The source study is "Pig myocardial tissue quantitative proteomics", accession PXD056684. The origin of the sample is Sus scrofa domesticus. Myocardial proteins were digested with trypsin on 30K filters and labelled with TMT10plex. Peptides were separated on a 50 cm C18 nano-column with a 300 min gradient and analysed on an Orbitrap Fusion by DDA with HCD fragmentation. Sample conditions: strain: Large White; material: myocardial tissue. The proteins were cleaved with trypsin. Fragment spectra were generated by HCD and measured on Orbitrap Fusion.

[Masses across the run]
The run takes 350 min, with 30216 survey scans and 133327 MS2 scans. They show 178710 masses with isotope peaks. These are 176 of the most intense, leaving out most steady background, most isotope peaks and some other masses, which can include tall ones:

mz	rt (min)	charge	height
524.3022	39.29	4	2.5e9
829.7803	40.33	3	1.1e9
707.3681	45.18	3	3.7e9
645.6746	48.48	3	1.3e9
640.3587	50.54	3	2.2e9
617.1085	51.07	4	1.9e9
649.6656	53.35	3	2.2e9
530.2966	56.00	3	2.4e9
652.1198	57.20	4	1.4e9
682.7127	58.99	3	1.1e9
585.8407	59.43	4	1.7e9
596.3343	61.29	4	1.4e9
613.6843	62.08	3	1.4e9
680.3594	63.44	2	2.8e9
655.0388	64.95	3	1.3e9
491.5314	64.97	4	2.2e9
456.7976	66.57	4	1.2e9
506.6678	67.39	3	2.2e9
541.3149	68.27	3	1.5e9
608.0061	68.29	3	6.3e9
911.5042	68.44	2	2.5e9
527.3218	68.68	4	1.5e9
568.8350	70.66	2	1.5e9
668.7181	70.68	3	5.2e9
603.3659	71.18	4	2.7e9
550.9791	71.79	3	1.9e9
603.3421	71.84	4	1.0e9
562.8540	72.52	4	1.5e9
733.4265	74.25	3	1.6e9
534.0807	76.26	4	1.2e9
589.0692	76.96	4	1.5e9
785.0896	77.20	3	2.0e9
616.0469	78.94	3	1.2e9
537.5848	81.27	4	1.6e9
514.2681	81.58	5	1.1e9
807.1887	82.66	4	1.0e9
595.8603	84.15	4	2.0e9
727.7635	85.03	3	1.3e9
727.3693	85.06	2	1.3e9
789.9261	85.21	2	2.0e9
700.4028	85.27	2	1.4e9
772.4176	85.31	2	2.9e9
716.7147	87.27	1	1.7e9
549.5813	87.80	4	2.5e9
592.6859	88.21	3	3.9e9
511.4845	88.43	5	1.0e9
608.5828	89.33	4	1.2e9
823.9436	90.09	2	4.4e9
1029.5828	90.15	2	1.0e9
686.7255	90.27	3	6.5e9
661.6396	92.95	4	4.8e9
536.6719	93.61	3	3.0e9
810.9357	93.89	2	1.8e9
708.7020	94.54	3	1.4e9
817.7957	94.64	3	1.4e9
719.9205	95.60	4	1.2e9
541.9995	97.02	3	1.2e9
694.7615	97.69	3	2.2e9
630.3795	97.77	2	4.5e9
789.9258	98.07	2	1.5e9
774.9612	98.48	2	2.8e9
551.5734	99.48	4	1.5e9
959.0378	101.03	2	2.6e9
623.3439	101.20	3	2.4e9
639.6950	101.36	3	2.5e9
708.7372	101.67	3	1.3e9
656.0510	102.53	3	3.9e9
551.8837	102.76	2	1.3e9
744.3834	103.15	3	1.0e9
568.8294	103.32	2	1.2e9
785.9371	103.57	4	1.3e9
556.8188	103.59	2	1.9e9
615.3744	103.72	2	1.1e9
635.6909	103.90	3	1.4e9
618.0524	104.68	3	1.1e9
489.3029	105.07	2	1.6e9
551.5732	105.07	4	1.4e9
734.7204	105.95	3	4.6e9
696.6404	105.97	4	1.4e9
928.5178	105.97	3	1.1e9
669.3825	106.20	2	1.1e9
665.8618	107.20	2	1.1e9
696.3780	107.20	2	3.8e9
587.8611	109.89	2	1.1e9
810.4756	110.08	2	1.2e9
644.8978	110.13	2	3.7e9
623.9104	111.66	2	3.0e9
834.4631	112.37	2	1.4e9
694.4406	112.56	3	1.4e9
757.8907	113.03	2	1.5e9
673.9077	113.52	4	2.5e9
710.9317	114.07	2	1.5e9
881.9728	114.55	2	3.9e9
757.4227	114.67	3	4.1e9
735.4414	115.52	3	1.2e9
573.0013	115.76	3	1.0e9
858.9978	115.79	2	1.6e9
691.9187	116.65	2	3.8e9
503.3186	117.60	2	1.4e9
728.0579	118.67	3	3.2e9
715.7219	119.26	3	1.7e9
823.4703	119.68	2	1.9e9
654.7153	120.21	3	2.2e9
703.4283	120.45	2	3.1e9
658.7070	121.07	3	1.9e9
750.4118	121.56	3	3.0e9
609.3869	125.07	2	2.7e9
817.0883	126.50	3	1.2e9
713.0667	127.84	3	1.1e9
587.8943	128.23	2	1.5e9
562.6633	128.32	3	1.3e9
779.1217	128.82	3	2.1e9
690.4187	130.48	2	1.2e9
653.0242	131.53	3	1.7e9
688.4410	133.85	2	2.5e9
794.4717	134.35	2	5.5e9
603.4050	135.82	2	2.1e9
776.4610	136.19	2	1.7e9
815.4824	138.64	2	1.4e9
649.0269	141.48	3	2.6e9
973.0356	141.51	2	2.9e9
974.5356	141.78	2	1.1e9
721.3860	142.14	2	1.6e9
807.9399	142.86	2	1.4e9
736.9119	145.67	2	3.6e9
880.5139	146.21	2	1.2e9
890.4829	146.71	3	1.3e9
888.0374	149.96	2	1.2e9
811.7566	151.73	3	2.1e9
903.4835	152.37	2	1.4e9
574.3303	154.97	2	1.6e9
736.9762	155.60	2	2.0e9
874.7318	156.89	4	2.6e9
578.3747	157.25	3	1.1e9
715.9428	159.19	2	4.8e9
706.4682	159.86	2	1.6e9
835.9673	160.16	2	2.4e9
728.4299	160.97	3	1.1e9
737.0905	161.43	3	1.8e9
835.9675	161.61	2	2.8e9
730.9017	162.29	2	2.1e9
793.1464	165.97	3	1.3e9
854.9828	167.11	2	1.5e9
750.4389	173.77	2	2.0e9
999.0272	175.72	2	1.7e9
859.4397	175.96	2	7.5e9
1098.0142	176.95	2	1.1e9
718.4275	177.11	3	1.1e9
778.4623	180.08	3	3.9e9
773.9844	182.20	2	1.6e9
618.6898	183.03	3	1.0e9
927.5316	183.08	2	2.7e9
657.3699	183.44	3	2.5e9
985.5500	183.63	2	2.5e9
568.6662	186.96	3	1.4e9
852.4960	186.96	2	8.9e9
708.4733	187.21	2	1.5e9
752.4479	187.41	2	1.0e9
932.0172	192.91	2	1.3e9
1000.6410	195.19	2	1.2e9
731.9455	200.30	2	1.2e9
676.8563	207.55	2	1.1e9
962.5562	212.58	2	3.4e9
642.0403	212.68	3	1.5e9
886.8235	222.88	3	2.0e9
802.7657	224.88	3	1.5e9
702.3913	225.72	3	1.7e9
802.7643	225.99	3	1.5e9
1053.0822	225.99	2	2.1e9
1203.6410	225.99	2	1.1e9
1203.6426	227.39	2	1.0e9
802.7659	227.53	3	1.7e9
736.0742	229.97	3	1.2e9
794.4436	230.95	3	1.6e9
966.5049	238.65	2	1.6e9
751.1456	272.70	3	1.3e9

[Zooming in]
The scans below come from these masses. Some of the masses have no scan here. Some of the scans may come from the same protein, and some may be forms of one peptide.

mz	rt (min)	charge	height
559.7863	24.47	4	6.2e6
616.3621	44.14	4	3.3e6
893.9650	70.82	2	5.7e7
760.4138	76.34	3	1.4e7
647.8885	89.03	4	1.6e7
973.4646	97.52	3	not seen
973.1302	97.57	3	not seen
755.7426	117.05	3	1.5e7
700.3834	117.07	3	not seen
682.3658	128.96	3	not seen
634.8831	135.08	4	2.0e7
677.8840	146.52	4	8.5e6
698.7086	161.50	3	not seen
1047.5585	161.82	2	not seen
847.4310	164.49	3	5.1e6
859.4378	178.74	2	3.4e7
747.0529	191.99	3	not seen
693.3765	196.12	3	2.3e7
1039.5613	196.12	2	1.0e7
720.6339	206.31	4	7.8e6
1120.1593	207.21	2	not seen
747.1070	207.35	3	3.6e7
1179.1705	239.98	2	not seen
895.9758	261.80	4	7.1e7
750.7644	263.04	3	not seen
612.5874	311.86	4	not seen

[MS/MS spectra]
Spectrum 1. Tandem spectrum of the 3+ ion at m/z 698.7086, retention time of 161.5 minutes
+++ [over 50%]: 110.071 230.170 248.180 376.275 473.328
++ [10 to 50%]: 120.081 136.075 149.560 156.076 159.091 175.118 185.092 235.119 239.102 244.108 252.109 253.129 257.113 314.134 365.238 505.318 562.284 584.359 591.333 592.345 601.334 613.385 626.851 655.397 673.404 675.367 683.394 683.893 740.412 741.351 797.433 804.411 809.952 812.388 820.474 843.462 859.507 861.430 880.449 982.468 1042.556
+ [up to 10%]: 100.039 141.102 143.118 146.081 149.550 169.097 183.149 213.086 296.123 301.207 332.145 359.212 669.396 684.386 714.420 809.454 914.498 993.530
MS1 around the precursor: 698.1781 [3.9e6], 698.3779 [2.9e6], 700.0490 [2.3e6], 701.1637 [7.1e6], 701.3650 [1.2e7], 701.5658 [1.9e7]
Ranking: {"(tmt)-M(ox)GQLEGWQVFAEPK(tmt)": "very strong, 99%"}
Ions assigned: 473.33 y2, 230.17 cleaved tag, 376.28 y1, 159.09 imm(W), 861.43 b6, 120.08 imm(F), 804.41 b5, 584.36 y3-H2O, 820.47 y5, 673.40 y4, 797.43 b6-CH4SO, 675.37 b4, 562.28 b3, 655.40 y4-H2O, 740.41 b5-CH4SO

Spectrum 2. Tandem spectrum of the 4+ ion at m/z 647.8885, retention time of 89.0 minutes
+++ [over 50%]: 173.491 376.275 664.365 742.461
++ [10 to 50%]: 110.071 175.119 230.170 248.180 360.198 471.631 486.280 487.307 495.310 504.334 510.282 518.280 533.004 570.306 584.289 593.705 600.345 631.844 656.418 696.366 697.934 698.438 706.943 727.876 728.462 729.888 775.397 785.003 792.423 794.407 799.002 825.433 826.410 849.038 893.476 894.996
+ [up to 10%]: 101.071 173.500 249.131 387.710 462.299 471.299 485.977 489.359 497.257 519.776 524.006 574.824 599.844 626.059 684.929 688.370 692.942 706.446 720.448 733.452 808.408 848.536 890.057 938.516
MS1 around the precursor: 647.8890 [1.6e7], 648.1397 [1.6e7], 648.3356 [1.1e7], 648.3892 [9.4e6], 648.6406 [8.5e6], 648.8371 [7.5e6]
Ranking: {"(tmt)-RPNK(tmt)PLFTALVTQC(cam)QK(tmt)": "very strong, 99%"}
Ions assigned: 742.46 b9 2+, 664.37 y3, 376.28 y1, 230.17 cleaved tag, 799.00 b10 2+, 706.94 b8 2+, 533.00 b10 3+, 504.33 y2, 495.31 b9 3+, 792.42 y4, 893.48 y5, 471.63 b8 3+, 487.31 y2-NH3, 775.40 y4-NH3, 698.44 b8-H2O 2+ isotope, 697.93 b8-H2O 2+, 656.42 b7 2+, 849.04 b11 2+ isotope, 733.45 b9-H2O 2+, 848.54 b11 2+, 890.06 b12-H2O 2+, 101.07 imm(Q)
Apparently also in the isolation window: (tmt)-K(tmt)M(ox)EGDLNEMEIQLSHANR, 4+, precursor 648.08. Ions: 175.12 y1, 360.20 y3, 497.26 y4, 584.29 y5, 825.43 y7, 938.52 y8

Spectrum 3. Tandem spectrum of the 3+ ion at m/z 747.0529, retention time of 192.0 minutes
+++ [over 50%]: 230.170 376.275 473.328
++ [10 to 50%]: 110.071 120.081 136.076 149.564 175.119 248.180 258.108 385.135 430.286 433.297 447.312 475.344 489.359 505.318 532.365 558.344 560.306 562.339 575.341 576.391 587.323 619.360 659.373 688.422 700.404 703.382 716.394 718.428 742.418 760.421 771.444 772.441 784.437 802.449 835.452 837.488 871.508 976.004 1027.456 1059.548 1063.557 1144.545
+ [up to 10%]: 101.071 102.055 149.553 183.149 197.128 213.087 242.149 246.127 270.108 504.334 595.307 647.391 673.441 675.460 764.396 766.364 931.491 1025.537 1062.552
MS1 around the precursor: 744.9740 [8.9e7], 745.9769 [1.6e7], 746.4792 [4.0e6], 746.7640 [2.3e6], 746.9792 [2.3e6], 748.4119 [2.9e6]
Ranking: {"(tmt)-C(cam)GIVTPGDDFLC(cam)LEGK(tmt)": "very strong, 99%"}
Ions assigned: 376.28 y1, 230.17 cleaved tag, 120.08 imm(F), 433.30 y2, 562.34 y3, 760.42 b5, 659.37 b4, 385.14 internal PGDD, 560.31 b3, 1144.55 b9, 835.45 y5, 742.42 b5-H2O, 270.11 internal PGD, 102.06 imm(E)

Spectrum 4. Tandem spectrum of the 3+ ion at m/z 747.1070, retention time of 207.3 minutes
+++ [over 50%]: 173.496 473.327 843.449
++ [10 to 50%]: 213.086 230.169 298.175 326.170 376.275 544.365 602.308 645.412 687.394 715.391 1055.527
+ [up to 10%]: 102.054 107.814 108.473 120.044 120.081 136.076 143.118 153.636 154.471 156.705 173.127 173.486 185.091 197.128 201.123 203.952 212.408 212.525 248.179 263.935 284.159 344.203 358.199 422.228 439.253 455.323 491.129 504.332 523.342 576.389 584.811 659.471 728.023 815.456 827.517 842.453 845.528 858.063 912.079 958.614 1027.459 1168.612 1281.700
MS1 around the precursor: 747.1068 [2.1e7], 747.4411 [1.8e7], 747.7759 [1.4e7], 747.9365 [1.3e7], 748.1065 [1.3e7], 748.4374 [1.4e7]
Ranking: {"(tmt)-GNSGGIQPDLLISLTAPK(tmt)": "very strong, 99%"}
Ions assigned: 473.33 y2, 843.45 b7, 602.31 b5, 376.28 y1, 213.09 internal PD, 326.17 internal PDL, 230.17 cleaved tag, 715.39 b6, 1055.53 b9, 645.41 y4, 544.37 y3, 687.39 a6, 845.53 y6, 1168.61 b10, 201.12 internal IS, 815.46 a7, 1281.70 b11, 439.25 internal PDLL, 173.13 internal IS-CO, 958.61 y7, 827.52 y6-H2O, 185.09 internal PD-CO

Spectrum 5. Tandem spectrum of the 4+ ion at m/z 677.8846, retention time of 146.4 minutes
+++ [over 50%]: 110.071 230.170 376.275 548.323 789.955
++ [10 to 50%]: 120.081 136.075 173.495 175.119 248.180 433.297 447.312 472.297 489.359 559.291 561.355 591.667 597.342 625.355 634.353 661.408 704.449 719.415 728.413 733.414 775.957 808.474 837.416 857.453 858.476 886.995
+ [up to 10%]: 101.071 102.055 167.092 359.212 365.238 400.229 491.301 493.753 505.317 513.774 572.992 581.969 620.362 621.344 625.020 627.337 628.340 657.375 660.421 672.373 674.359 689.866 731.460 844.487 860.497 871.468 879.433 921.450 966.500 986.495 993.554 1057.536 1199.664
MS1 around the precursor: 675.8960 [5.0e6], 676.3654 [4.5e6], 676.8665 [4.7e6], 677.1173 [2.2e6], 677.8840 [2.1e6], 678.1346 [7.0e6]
Ranking: {"(tmt)-EAELQAVLRPELHGQFLGDK(tmt)": "very strong, 99%"}
Ions assigned: 376.28 y1, 230.17 cleaved tag, 789.96 b12 2+, 548.32 y3, 110.07 imm(H), 733.41 b11 2+, 120.08 imm(F), 661.41 y4, 559.29 b3, 808.47 y5, 634.35 b15 3+, 591.67 b14 3+, 887.00 b14 2+, 858.48 b13 2+, 672.37 b4, 620.36 b9 2+, 491.30 y2, 359.21 b1, 101.07 imm(Q), 871.47 b6, 993.55 y7, 102.06 imm(E)

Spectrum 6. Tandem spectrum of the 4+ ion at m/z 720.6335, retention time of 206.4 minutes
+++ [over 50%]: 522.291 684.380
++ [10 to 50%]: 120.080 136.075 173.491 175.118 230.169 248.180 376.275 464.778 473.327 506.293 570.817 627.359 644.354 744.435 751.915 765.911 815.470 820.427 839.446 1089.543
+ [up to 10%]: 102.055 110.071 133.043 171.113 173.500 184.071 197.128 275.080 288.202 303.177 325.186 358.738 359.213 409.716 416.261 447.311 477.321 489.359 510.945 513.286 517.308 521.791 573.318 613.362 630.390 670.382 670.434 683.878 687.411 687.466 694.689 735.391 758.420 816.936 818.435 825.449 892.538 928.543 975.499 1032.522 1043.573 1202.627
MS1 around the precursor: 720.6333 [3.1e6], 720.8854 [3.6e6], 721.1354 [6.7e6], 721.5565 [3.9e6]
Ranking: {"(tmt)-EK(tmt)PDDPLNYFIGGC(cam)AGGLTLGAR": "very strong, 99%"}
Ions assigned: 684.38 b8 2+, 522.29 b5 2+, 765.91 b9 2+, 136.08 imm(Y), 744.44 y8, 120.08 imm(F), 1089.54 y12, 627.36 b7 2+, 230.17 cleaved tag, 464.78 b4 2+, 815.47 y9, 570.82 b6 2+, 839.45 b10 2+, 175.12 y1, 1043.57 b5, 687.41 y7, 303.18 y3, 1202.63 y13, 1032.52 y11, 133.04 imm(C(cam)), 517.31 y5, 670.38 y7-NH3, 613.36 y6-NH3, 513.29 b5-H2O 2+, 358.74 b2 2+, 928.54 b4, 325.19 internal PLN, 975.50 y10, 416.26 y4, 102.06 imm(E), 630.39 y6, 275.08 internal GGC(cam), 171.11 internal IG, 359.21 b1

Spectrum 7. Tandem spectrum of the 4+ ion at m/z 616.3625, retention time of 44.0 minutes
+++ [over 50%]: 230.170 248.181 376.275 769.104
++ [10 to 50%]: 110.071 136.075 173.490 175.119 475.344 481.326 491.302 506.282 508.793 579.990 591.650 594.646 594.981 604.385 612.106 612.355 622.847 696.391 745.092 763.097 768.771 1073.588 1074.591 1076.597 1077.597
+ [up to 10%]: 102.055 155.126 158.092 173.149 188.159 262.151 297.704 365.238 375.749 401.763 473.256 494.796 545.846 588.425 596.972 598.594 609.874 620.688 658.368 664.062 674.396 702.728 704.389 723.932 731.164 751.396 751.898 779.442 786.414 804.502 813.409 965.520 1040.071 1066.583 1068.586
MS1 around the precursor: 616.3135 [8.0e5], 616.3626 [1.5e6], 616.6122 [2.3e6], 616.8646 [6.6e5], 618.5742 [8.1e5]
Ranking: {"(tmt)-NEK(tmt)GEVEQEK(tmt)LDK(tmt)": "very strong, 99%"}
Ions assigned: 230.17 cleaved tag, 376.28 y1, 696.39 b12 3+, 508.79 b5 2+, 612.11 parent-NH3 4+, 622.85 b7 2+, 481.33 y4 2+, 604.39 y3, 612.36 parent-NH3 4+ isotope, 491.30 y2, 664.06 y11 3+, 751.90 b9 2+ isotope, 751.40 b9 2+, 473.26 b2, 723.93 y8 2+, 545.85 y5 2+, 609.87 y6 2+, 779.44 y9-H2O 2+, 674.40 y7 2+, 102.06 imm(E)

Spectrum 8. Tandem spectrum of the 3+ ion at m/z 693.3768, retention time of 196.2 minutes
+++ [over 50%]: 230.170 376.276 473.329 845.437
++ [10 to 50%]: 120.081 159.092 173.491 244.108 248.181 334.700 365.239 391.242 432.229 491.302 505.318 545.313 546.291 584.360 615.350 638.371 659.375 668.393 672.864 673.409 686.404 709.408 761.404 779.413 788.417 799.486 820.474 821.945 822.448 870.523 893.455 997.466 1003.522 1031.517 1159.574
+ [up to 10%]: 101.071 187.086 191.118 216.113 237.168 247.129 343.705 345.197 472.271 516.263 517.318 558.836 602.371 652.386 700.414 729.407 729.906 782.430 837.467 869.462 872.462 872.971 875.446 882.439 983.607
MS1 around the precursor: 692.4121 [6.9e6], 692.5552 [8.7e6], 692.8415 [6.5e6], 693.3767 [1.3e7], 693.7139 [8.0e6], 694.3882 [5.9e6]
Against scan 1, the neutral mass is about 16.00 Da lighter. The peaks in common include that scan's y1, y2, y4 and y5. Moved by the same mass: scan 1's b3 to 546.29, b4 to 659.38, b5 to 788.42, b6 to 845.44.
Ranking: {"(tmt)-MGQLEGWQVFAEPK(tmt)": "very strong, 99%"}
Ions assigned: 473.33 y2, 230.17 cleaved tag, 376.28 y1, 845.44 b6, 159.09 imm(W), 120.08 imm(F), 788.42 b5, 546.29 b3, 659.38 b4, 820.47 y5, 822.45 y12-H2O 2+ isotope, 1159.57 b8, 673.41 y4, 1031.52 b7, 244.11 internal GW, 821.95 y12-H2O 2+, 1003.52 a7, 584.36 y3-H2O, 602.37 y3, 216.11 internal GW-CO, 101.07 imm(Q), 237.17 y2 2+
Apparently also in the isolation window: (tmt)-NQITLALVDDEFDK(tmt), 3+, precursor 693.72. Ions: 472.27 b2, 491.30 y2, 638.37 y3, 686.40 b4, 799.49 b5, 870.52 b6, 882.44 y5, 983.61 b7, 997.47 y6

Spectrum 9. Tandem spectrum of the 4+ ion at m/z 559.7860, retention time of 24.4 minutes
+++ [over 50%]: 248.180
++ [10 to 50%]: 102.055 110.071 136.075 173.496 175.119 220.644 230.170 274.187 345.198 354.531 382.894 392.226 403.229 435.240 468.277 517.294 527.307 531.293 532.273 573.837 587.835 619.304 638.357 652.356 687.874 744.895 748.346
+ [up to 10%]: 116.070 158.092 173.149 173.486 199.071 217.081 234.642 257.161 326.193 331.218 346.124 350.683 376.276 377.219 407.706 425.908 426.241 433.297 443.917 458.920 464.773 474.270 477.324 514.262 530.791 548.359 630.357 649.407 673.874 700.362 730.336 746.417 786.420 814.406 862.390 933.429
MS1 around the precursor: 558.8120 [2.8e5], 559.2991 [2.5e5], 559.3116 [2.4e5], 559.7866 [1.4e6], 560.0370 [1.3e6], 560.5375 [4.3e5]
Ranking: {"(tmt)-DEMVRTVIEPMAC(cam)EGLR at M+1": "very weak, 30%", "another sequence or form": "moderate, 70%"}
Ions assigned: 531.29 b7 2+ isotope, 175.12 y1, 230.17 cleaved tag, 102.06 imm(E), 345.20 b1, 158.09 y1-NH3, 933.43 y8, 530.79 b7 2+, 700.36 b10 2+, 474.27 y4

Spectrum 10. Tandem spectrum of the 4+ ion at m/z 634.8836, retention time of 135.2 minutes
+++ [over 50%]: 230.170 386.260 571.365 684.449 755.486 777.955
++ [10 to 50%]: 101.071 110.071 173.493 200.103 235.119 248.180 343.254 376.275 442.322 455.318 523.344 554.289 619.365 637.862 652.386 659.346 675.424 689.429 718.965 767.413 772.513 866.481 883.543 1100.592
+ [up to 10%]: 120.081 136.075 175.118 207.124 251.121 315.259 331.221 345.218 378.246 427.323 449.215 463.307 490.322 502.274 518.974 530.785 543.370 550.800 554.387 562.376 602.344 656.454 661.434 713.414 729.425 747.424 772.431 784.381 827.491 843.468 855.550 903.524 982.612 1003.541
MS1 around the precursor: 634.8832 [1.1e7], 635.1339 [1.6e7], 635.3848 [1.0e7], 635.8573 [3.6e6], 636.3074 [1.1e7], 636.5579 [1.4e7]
Ranking: {"(tmt)-LVEIAQVPK(tmt)PHVDEFK(tmt)": "very strong, 99%"}
Ions assigned: 571.37 b3, 684.45 b4, 230.17 cleaved tag, 755.49 b5, 777.96 y9 2+, 883.54 b6, 767.41 y4, 376.28 y1, 455.32 internal PK(tmt), 1100.59 y7, 866.48 y5, 652.39 y3, 523.34 y2, 442.32 b2, 343.25 b1, 235.12 internal PH, 718.97 b9 2+, 101.07 imm(Q), 689.43 internal PK(tmt)PH, 110.07 imm(H), 200.10 internal AQ, 207.12 internal PH-CO, 729.43 y8 2+, 982.61 b7, 120.08 imm(F), 855.55 a6, 550.80 y7 2+, 315.26 a1, 427.32 internal PK(tmt)-CO, 1003.54 y6, 518.97 y9 3+, 554.39 internal VPK(tmt), 502.27 y6 2+, 543.37 a3, 656.45 a4, 449.22 internal PHVD, 903.52 internal PK(tmt)PHVD, 827.49 y10 2+

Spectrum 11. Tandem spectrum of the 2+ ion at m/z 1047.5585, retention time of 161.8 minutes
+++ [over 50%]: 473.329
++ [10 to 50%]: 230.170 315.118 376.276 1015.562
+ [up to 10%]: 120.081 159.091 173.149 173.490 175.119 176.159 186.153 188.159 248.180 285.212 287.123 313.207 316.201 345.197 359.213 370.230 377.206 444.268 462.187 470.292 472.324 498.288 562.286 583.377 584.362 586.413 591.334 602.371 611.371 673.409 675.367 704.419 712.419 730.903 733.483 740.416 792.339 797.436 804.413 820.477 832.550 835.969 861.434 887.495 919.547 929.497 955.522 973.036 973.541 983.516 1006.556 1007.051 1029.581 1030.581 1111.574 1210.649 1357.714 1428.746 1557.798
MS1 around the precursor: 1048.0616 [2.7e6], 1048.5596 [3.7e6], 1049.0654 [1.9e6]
Same neutral mass as scan 1, at another charge and at about the same time. Shared peaks include that scan's b3, b4, b5, b6, y1, y2, y4 and y5.
Ranking: {"(tmt)-M(ox)GQLEGWQVFAEPK(tmt)": "very strong, 99%"}
Ions assigned: 473.33 y2, 230.17 cleaved tag, 1015.56 parent-CH4SO 2+, 376.28 y1, 740.42 b5-CH4SO, 498.29 b3-CH4SO, 820.48 y5, 673.41 y4, 1111.57 b8-CH4SO, 797.44 b6-CH4SO, 602.37 y3, 611.37 b4-CH4SO, 584.36 y3-H2O, 983.52 b7-CH4SO, 1210.65 b9-CH4SO, 120.08 imm(F), 919.55 y6, 861.43 b6, 159.09 imm(W), 562.29 b3, 1030.58 y7-NH3, 1557.80 b12-CH4SO, 1357.71 b10-CH4SO, 804.41 b5, 377.21 b1, 1428.75 b11-CH4SO, 370.23 b2-CH4SO, 675.37 b4

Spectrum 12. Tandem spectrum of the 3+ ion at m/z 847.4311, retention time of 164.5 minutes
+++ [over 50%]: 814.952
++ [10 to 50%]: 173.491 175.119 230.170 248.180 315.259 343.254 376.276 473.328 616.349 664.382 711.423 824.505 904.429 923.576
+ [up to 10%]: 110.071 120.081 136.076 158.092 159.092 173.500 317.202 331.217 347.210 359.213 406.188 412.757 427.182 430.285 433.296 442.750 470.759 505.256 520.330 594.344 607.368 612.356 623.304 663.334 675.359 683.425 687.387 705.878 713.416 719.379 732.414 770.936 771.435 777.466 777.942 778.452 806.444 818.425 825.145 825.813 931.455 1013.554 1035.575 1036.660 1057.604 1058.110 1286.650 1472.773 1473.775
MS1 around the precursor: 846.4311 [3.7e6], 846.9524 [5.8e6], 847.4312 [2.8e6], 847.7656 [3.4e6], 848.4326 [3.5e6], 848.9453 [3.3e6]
Ranking: {"(tmt)-SPPTVLVIC(cam)GPGNN(deam)GGDGLVC(cam)AR": "moderate, 80%", "(tmt)-SPPTVLVIC(cam)GPGN(deam)NGGDGLVC(cam)AR": "very weak, 10%"}
These differ only in where the modification sits.
Ions assigned (first sequence): 230.17 cleaved tag, 711.42 b5, 824.51 b6, 175.12 y1, 904.43 y9, 923.58 b7, 675.36 y6, 612.36 b4, 594.34 b4-H2O, 505.26 y4, 317.20 b1, 406.19 y3, 1036.66 b8, 158.09 y1-NH3, 683.43 a5

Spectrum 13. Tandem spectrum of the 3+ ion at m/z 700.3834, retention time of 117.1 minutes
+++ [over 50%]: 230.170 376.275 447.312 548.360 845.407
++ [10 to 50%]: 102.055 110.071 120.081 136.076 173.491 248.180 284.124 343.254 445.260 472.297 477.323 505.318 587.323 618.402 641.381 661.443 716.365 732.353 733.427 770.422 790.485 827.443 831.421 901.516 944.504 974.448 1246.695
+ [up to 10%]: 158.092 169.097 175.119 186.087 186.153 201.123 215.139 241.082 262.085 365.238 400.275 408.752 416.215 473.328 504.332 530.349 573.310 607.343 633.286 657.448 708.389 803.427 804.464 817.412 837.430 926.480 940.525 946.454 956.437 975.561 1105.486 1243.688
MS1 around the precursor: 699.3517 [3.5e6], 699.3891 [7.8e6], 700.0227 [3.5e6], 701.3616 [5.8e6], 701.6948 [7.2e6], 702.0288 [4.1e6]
Ranking: {"(tmt)-TNPVEGLSGNPADLEK(tmt)": "very strong, 99%"}
Ions assigned: 376.28 y1, 230.17 cleaved tag, 445.26 b2, 827.44 b6, 505.32 y2, 733.43 y4, 901.52 y6, 618.40 y3, 770.42 b5, 102.06 imm(E), 641.38 b4, 284.12 internal PAD, 804.46 y5, 940.53 b7

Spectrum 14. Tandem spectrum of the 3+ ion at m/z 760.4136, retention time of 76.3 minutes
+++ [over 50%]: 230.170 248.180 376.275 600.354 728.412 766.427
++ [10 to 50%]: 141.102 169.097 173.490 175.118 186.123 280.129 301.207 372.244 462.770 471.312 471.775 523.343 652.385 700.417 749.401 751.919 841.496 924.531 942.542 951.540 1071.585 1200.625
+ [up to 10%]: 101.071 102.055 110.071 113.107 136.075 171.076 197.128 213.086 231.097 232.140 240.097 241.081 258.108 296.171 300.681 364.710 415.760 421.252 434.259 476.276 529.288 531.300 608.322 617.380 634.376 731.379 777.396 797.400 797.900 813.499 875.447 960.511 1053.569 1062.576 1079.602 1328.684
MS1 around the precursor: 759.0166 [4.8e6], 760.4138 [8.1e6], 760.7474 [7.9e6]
Ranking: {"(tmt)-DIVGNLTELESEVQM(ox)K(tmt)": "strong, 90%"}
Ions assigned: 728.41 b5, 230.17 cleaved tag, 376.28 y1, 841.50 b6, 942.54 b7, 1071.59 b8, 924.53 b7-H2O, 700.42 a5, 102.06 imm(E), 101.07 imm(Q), 1053.57 b8-H2O, 813.50 a6

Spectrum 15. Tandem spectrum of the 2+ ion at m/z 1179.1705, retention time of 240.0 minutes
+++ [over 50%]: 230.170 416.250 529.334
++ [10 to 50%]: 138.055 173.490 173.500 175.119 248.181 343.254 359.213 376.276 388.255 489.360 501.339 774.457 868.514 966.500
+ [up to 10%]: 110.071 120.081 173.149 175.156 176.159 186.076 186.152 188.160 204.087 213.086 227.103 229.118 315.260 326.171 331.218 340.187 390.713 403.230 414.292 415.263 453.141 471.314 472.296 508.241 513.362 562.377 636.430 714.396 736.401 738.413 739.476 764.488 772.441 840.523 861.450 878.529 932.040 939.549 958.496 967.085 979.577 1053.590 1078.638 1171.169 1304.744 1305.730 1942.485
Ranking: {"(tmt)-WLPLEANPEVTNQFLK(tmt)": "very strong, 99%"}
Ions assigned: 230.17 cleaved tag, 416.25 b1, 529.33 b2, 376.28 y1, 388.26 a1, 501.34 a2, 489.36 y2, 868.51 b5, 1304.74 y9, 636.43 y3, 1053.59 b7, 979.58 y6, 939.55 b6, 764.49 y4, 340.19 internal PLE, 120.08 imm(F), 878.53 y5, 739.48 b4, 1078.64 y7, 840.52 a5, 326.17 internal PEV

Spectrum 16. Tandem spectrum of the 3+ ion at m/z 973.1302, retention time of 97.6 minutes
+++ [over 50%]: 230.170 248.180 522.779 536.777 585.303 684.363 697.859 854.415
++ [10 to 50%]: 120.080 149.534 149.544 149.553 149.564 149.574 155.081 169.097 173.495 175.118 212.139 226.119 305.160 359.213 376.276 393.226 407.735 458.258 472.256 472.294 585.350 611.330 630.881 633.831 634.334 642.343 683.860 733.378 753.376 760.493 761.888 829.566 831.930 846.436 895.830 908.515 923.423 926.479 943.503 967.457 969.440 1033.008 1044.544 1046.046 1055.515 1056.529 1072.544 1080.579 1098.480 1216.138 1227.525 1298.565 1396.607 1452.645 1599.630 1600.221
Ranking: {"(tmt)-ELRGEEEPPQAGPAEEDGGEAFAFR": "very strong, 99%"}
Ions assigned: 585.30 b8 2+, 536.78 b7 2+, 230.17 cleaved tag, 854.42 y8, 697.86 b10 2+, 1072.54 b7, 472.26 b6 2+, 761.89 b12 2+, 175.12 y1, 1098.48 y10, 634.33 b9 2+ isotope, 733.38 b11 2+, 633.83 b9 2+, 967.46 parent-NH3 3+, 923.42 y18 2+, 969.44 y9, 407.74 b5 2+, 611.33 y5, 226.12 internal PQ, 305.16 y2-NH3, 359.21 b1, 1452.65 y14, 393.23 y3, 926.48 b6-NH3, 169.10 internal PA, 943.50 b6, 1044.54 a7, 120.08 imm(F), 1227.53 y11, 1298.57 y12, 155.08 internal GP, 1055.52 b7-NH3, 472.29 b2, 753.38 b12-NH3 2+

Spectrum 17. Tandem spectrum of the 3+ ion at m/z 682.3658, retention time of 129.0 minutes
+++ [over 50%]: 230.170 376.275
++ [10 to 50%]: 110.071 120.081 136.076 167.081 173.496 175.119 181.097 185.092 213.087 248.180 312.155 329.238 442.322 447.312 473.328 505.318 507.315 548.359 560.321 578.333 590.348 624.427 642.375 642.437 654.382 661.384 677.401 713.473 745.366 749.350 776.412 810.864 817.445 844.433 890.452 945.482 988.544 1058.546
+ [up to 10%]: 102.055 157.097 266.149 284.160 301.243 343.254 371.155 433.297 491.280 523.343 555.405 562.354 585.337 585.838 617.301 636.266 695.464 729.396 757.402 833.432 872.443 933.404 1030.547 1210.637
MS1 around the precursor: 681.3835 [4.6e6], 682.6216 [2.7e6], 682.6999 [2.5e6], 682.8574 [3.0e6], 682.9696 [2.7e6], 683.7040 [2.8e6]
Ranking: {"(tmt)-SQGQDVTPSVYFMK(tmt)": "very strong, 99%"}
Ions assigned: 376.28 y1, 230.17 cleaved tag, 745.37 b5, 136.08 imm(Y), 507.32 y2, 654.38 y3, 120.08 imm(F), 817.45 y4, 844.43 b6, 945.48 b7, 284.16 internal PSV, 266.15 internal PSV-H2O

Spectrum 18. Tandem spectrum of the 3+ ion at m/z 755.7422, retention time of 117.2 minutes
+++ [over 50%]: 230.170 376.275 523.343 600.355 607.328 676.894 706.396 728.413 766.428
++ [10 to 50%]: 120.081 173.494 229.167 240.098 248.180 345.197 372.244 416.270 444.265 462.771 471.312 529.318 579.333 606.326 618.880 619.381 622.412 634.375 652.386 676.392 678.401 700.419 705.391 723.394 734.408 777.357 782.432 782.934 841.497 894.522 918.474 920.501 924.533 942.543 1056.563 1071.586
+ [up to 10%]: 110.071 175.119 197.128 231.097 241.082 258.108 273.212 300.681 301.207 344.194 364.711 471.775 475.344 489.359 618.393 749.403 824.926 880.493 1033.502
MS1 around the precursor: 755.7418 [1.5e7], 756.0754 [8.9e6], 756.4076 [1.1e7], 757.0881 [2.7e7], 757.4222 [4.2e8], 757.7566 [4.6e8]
Ranking: {"(tmt)-DIVGNLTELESEVQ(deam)MK(tmt) at M+1": "weak, 55%", "another sequence or form": "weak, 45%"}
Ions assigned: 376.28 y1, 230.17 cleaved tag, 728.41 b5, 345.20 b1, 841.50 b6, 942.54 b7, 700.42 a5, 1071.59 b8, 924.53 b7-H2O, 749.40 parent-H2O 3+

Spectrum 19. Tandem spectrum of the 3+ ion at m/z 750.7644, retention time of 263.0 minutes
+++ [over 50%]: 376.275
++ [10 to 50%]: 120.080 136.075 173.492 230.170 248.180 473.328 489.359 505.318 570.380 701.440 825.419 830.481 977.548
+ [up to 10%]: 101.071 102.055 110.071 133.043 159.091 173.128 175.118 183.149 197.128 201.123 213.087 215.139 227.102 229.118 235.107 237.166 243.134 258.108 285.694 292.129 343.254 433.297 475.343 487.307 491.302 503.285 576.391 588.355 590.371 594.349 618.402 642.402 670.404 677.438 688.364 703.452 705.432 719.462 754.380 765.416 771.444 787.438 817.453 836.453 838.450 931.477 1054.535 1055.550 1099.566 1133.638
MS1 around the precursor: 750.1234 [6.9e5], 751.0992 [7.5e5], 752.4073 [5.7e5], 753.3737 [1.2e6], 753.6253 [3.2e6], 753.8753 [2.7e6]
Ranking: {"(tmt)-SASILEFYQELGLPPK(tmt)": "strong, 90%"}
Ions assigned: 376.28 y1, 230.17 cleaved tag, 120.08 imm(F), 570.38 y3, 830.48 b6, 136.08 imm(Y), 473.33 y2, 977.55 b7, 701.44 b5, 588.36 b4, 201.12 internal SI, 258.11 internal QE, 102.06 imm(E), 173.13 internal SI-CO, 285.69 y3 2+, 215.14 internal LE-CO, 243.13 internal LE, 503.29 internal ILEF, 292.13 internal YQ, 101.07 imm(Q), 237.17 y2 2+

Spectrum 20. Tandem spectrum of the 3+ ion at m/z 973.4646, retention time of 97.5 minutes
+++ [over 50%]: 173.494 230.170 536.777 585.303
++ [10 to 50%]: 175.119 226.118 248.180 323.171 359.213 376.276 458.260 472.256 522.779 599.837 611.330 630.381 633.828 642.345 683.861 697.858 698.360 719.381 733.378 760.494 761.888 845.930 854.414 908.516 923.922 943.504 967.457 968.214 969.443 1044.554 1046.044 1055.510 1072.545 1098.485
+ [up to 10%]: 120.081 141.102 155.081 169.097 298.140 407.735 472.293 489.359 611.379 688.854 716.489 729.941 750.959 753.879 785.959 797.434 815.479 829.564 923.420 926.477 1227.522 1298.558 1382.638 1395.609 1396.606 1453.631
Ranking: {"(tmt)-ELRGEEEPPQAGPAEEDGGEAFAFR at M+1": "very strong, 99%"}
Ions assigned: 585.30 b8 2+, 536.78 b7 2+, 230.17 cleaved tag, 854.41 y8, 698.36 b10 2+ isotope, 697.86 b10 2+, 761.89 b12 2+, 472.26 b6 2+, 1072.55 b7, 175.12 y1, 733.38 b11 2+, 969.44 y9, 611.33 y5, 1098.49 y10, 1044.55 a7, 226.12 internal PQ, 923.92 y18 2+ isotope, 1055.51 b7-NH3, 633.83 b9 2+, 323.17 internal PPQ, 359.21 b1, 967.46 parent-NH3 3+, 943.50 b6, 845.93 b14 2+, 923.42 y18 2+, 407.74 b5 2+, 1227.52 y11, 1298.56 y12, 169.10 internal PA, 120.08 imm(F), 1396.61 y13 isotope, 797.43 b5-NH3, 155.08 internal GP, 472.29 b2, 688.85 b10-H2O 2+, 141.10 internal PA-CO, 1395.61 y13, 298.14 internal PAE, 926.48 b6-NH3

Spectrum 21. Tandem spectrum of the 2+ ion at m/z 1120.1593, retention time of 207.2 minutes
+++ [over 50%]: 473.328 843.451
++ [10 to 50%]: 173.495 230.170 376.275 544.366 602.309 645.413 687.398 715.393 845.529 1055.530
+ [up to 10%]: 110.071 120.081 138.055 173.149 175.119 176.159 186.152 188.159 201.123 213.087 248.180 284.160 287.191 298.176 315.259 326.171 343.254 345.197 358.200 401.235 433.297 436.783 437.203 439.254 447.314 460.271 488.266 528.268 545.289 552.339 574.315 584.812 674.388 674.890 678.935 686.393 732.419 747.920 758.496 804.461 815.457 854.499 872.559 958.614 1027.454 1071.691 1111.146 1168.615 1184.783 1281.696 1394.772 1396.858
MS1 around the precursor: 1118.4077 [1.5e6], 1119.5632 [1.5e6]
Same neutral mass as scan 4, in a different charge state and at about the same time. Recurring here: that scan's b10, b11, y1, y2, y3, y4, y6 and y7.
Ranking: {"(tmt)-GNSGGIQPDLLISLTAPK(tmt)": "very strong, 99%"}
Ions assigned: 473.33 y2, 843.45 b7, 230.17 cleaved tag, 715.39 b6, 376.28 y1, 1055.53 b9, 602.31 b5, 544.37 y3, 687.40 a6, 645.41 y4, 845.53 y6, 815.46 a7, 326.17 internal PDL, 1168.62 b10, 213.09 internal PD, 1281.70 b11, 488.27 b3, 545.29 b4, 401.24 b2, 758.50 y5, 1396.86 y11, 439.25 internal PDLL, 958.61 y7, 287.19 b1, 460.27 a3, 1394.77 b12, 201.12 internal IS, 1071.69 y8, 1111.15 parent-H2O 2+, 574.32 a5, 1184.78 y9, 552.34 internal PDLLI

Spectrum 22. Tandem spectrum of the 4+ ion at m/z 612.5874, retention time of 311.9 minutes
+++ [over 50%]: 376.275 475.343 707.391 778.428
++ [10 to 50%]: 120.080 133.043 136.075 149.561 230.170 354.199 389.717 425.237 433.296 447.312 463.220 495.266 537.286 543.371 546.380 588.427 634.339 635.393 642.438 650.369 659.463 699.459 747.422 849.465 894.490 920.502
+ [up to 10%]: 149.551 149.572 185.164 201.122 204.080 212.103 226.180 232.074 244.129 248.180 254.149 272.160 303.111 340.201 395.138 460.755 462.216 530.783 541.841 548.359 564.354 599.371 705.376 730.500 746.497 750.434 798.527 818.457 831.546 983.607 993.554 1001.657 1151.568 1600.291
Ranking: {"(tmt)-SYGIGAAAC(cam)AYMGLTAALVK(tmt) at M+1": "very strong, 99%"}
Ions assigned: 376.28 y1, 475.34 y2, 707.39 b5, 778.43 b6, 537.29 b3, 588.43 y3, 230.17 cleaved tag, 849.47 b7, 659.46 y4, 136.08 imm(Y), 650.37 b4, 920.50 b8, 642.44 y4-NH3, 133.04 imm(C(cam)), 232.07 internal AC(cam), 1151.57 b10, 730.50 y5, 395.14 internal C(cam)AY, 831.55 y6, 750.43 a6, 204.08 internal AC(cam)-CO, 254.15 internal GLT-H2O, 272.16 internal GLT, 303.11 internal AAC(cam), 244.13 internal TAA, 1001.66 y8

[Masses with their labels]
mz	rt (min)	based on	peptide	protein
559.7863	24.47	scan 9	(tmt)-DEMVRTVIEPMAC(cam)EGLR at M+1 (only a guess)	ATP2B4, if the peptide is right
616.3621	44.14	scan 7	(tmt)-NEK(tmt)GEVEQEK(tmt)LDK(tmt)	ATP2B4
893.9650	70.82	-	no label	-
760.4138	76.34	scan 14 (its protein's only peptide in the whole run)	(tmt)-DIVGNLTELESEVQM(ox)K(tmt)	Golgi apparatus protein 1 (A0A4X1SSM8) (rests on one peptide)
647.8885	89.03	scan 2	(tmt)-RPNK(tmt)PLFTALVTQC(cam)QK(tmt)	NAXE
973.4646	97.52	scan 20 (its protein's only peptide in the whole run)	(tmt)-ELRGEEEPPQAGPAEEDGGEAFAFR at M+1	MXRA7 (rests on one peptide)
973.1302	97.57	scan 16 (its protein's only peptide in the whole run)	(tmt)-ELRGEEEPPQAGPAEEDGGEAFAFR	MXRA7 (rests on one peptide)
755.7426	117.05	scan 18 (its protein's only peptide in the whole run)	(tmt)-DIVGNLTELESEVQ(deam)MK(tmt) at M+1 (uncertain)	Golgi apparatus protein 1 (A0A4X1SSM8), if the peptide is right (rests on one peptide)
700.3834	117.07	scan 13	(tmt)-TNPVEGLSGNPADLEK(tmt)	ATP2B4
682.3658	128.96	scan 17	(tmt)-SQGQDVTPSVYFMK(tmt)	Ubiquitin carboxyl-terminal hydrolase (A0A8D0MT67)
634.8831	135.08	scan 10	(tmt)-LVEIAQVPK(tmt)PHVDEFK(tmt)	UGP2
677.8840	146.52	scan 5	(tmt)-EAELQAVLRPELHGQFLGDK(tmt)	TBRG4
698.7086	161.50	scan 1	(tmt)-M(ox)GQLEGWQVFAEPK(tmt)	NDUFA11
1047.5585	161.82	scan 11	(tmt)-M(ox)GQLEGWQVFAEPK(tmt)	NDUFA11
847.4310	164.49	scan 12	(tmt)-SPPTVLVIC(cam)GPGNN(deam)GGDGLVC(cam)AR (site uncertain)	NAXE
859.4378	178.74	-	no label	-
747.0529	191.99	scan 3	(tmt)-C(cam)GIVTPGDDFLC(cam)LEGK(tmt)	ATP2B4
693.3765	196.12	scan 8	(tmt)-MGQLEGWQVFAEPK(tmt)	NDUFA11
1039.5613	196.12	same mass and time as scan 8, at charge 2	(tmt)-MGQLEGWQVFAEPK(tmt)	NDUFA11
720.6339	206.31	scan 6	(tmt)-EK(tmt)PDDPLNYFIGGC(cam)AGGLTLGAR	NDUFA11
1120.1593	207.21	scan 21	(tmt)-GNSGGIQPDLLISLTAPK(tmt)	NAXE
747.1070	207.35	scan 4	(tmt)-GNSGGIQPDLLISLTAPK(tmt)	NAXE
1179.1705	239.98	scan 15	(tmt)-WLPLEANPEVTNQFLK(tmt)	Ubiquitin carboxyl-terminal hydrolase (A0A8D0MT67)
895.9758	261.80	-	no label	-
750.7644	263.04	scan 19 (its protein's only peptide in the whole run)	(tmt)-SASILEFYQELGLPPK(tmt)	Large ribosomal subunit protein uL3m (A0A8D1XDJ9) (rests on one peptide)
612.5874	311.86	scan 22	(tmt)-SYGIGAAAC(cam)AYMGLTAALVK(tmt) at M+1	NDUFA11

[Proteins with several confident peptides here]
- Scans 1, 6, 8, 11 and 22: 3 peptides of NADH dehydrogenase [ubiquinone] 1 alpha subcomplex subunit 11 (NDUFA11, A0A8D1UWC0). These scans cover residues 82-104 and 107-140 of its 141 residues.
- Scans 2, 4, 12 and 21: 3 peptides of NAD(P)H-hydrate epimerase (NAXE, Q0PIT9). These scans cover residues 107-129, 145-160 and 228-245 of its 288 residues.
- Scans 3, 7 and 13: 3 peptides of Calcium-transporting ATPase (ATP2B4, A0A8D1J944). These scans cover residues 60-75, 710-725 and 733-745 of its 1210 residues. Scan 9 may belong here too.
- Scans 15 and 17: 2 peptides of Ubiquitin carboxyl-terminal hydrolase (A0A8D0MT67). These scans cover residues 6-21 and 75-88 of its 214 residues.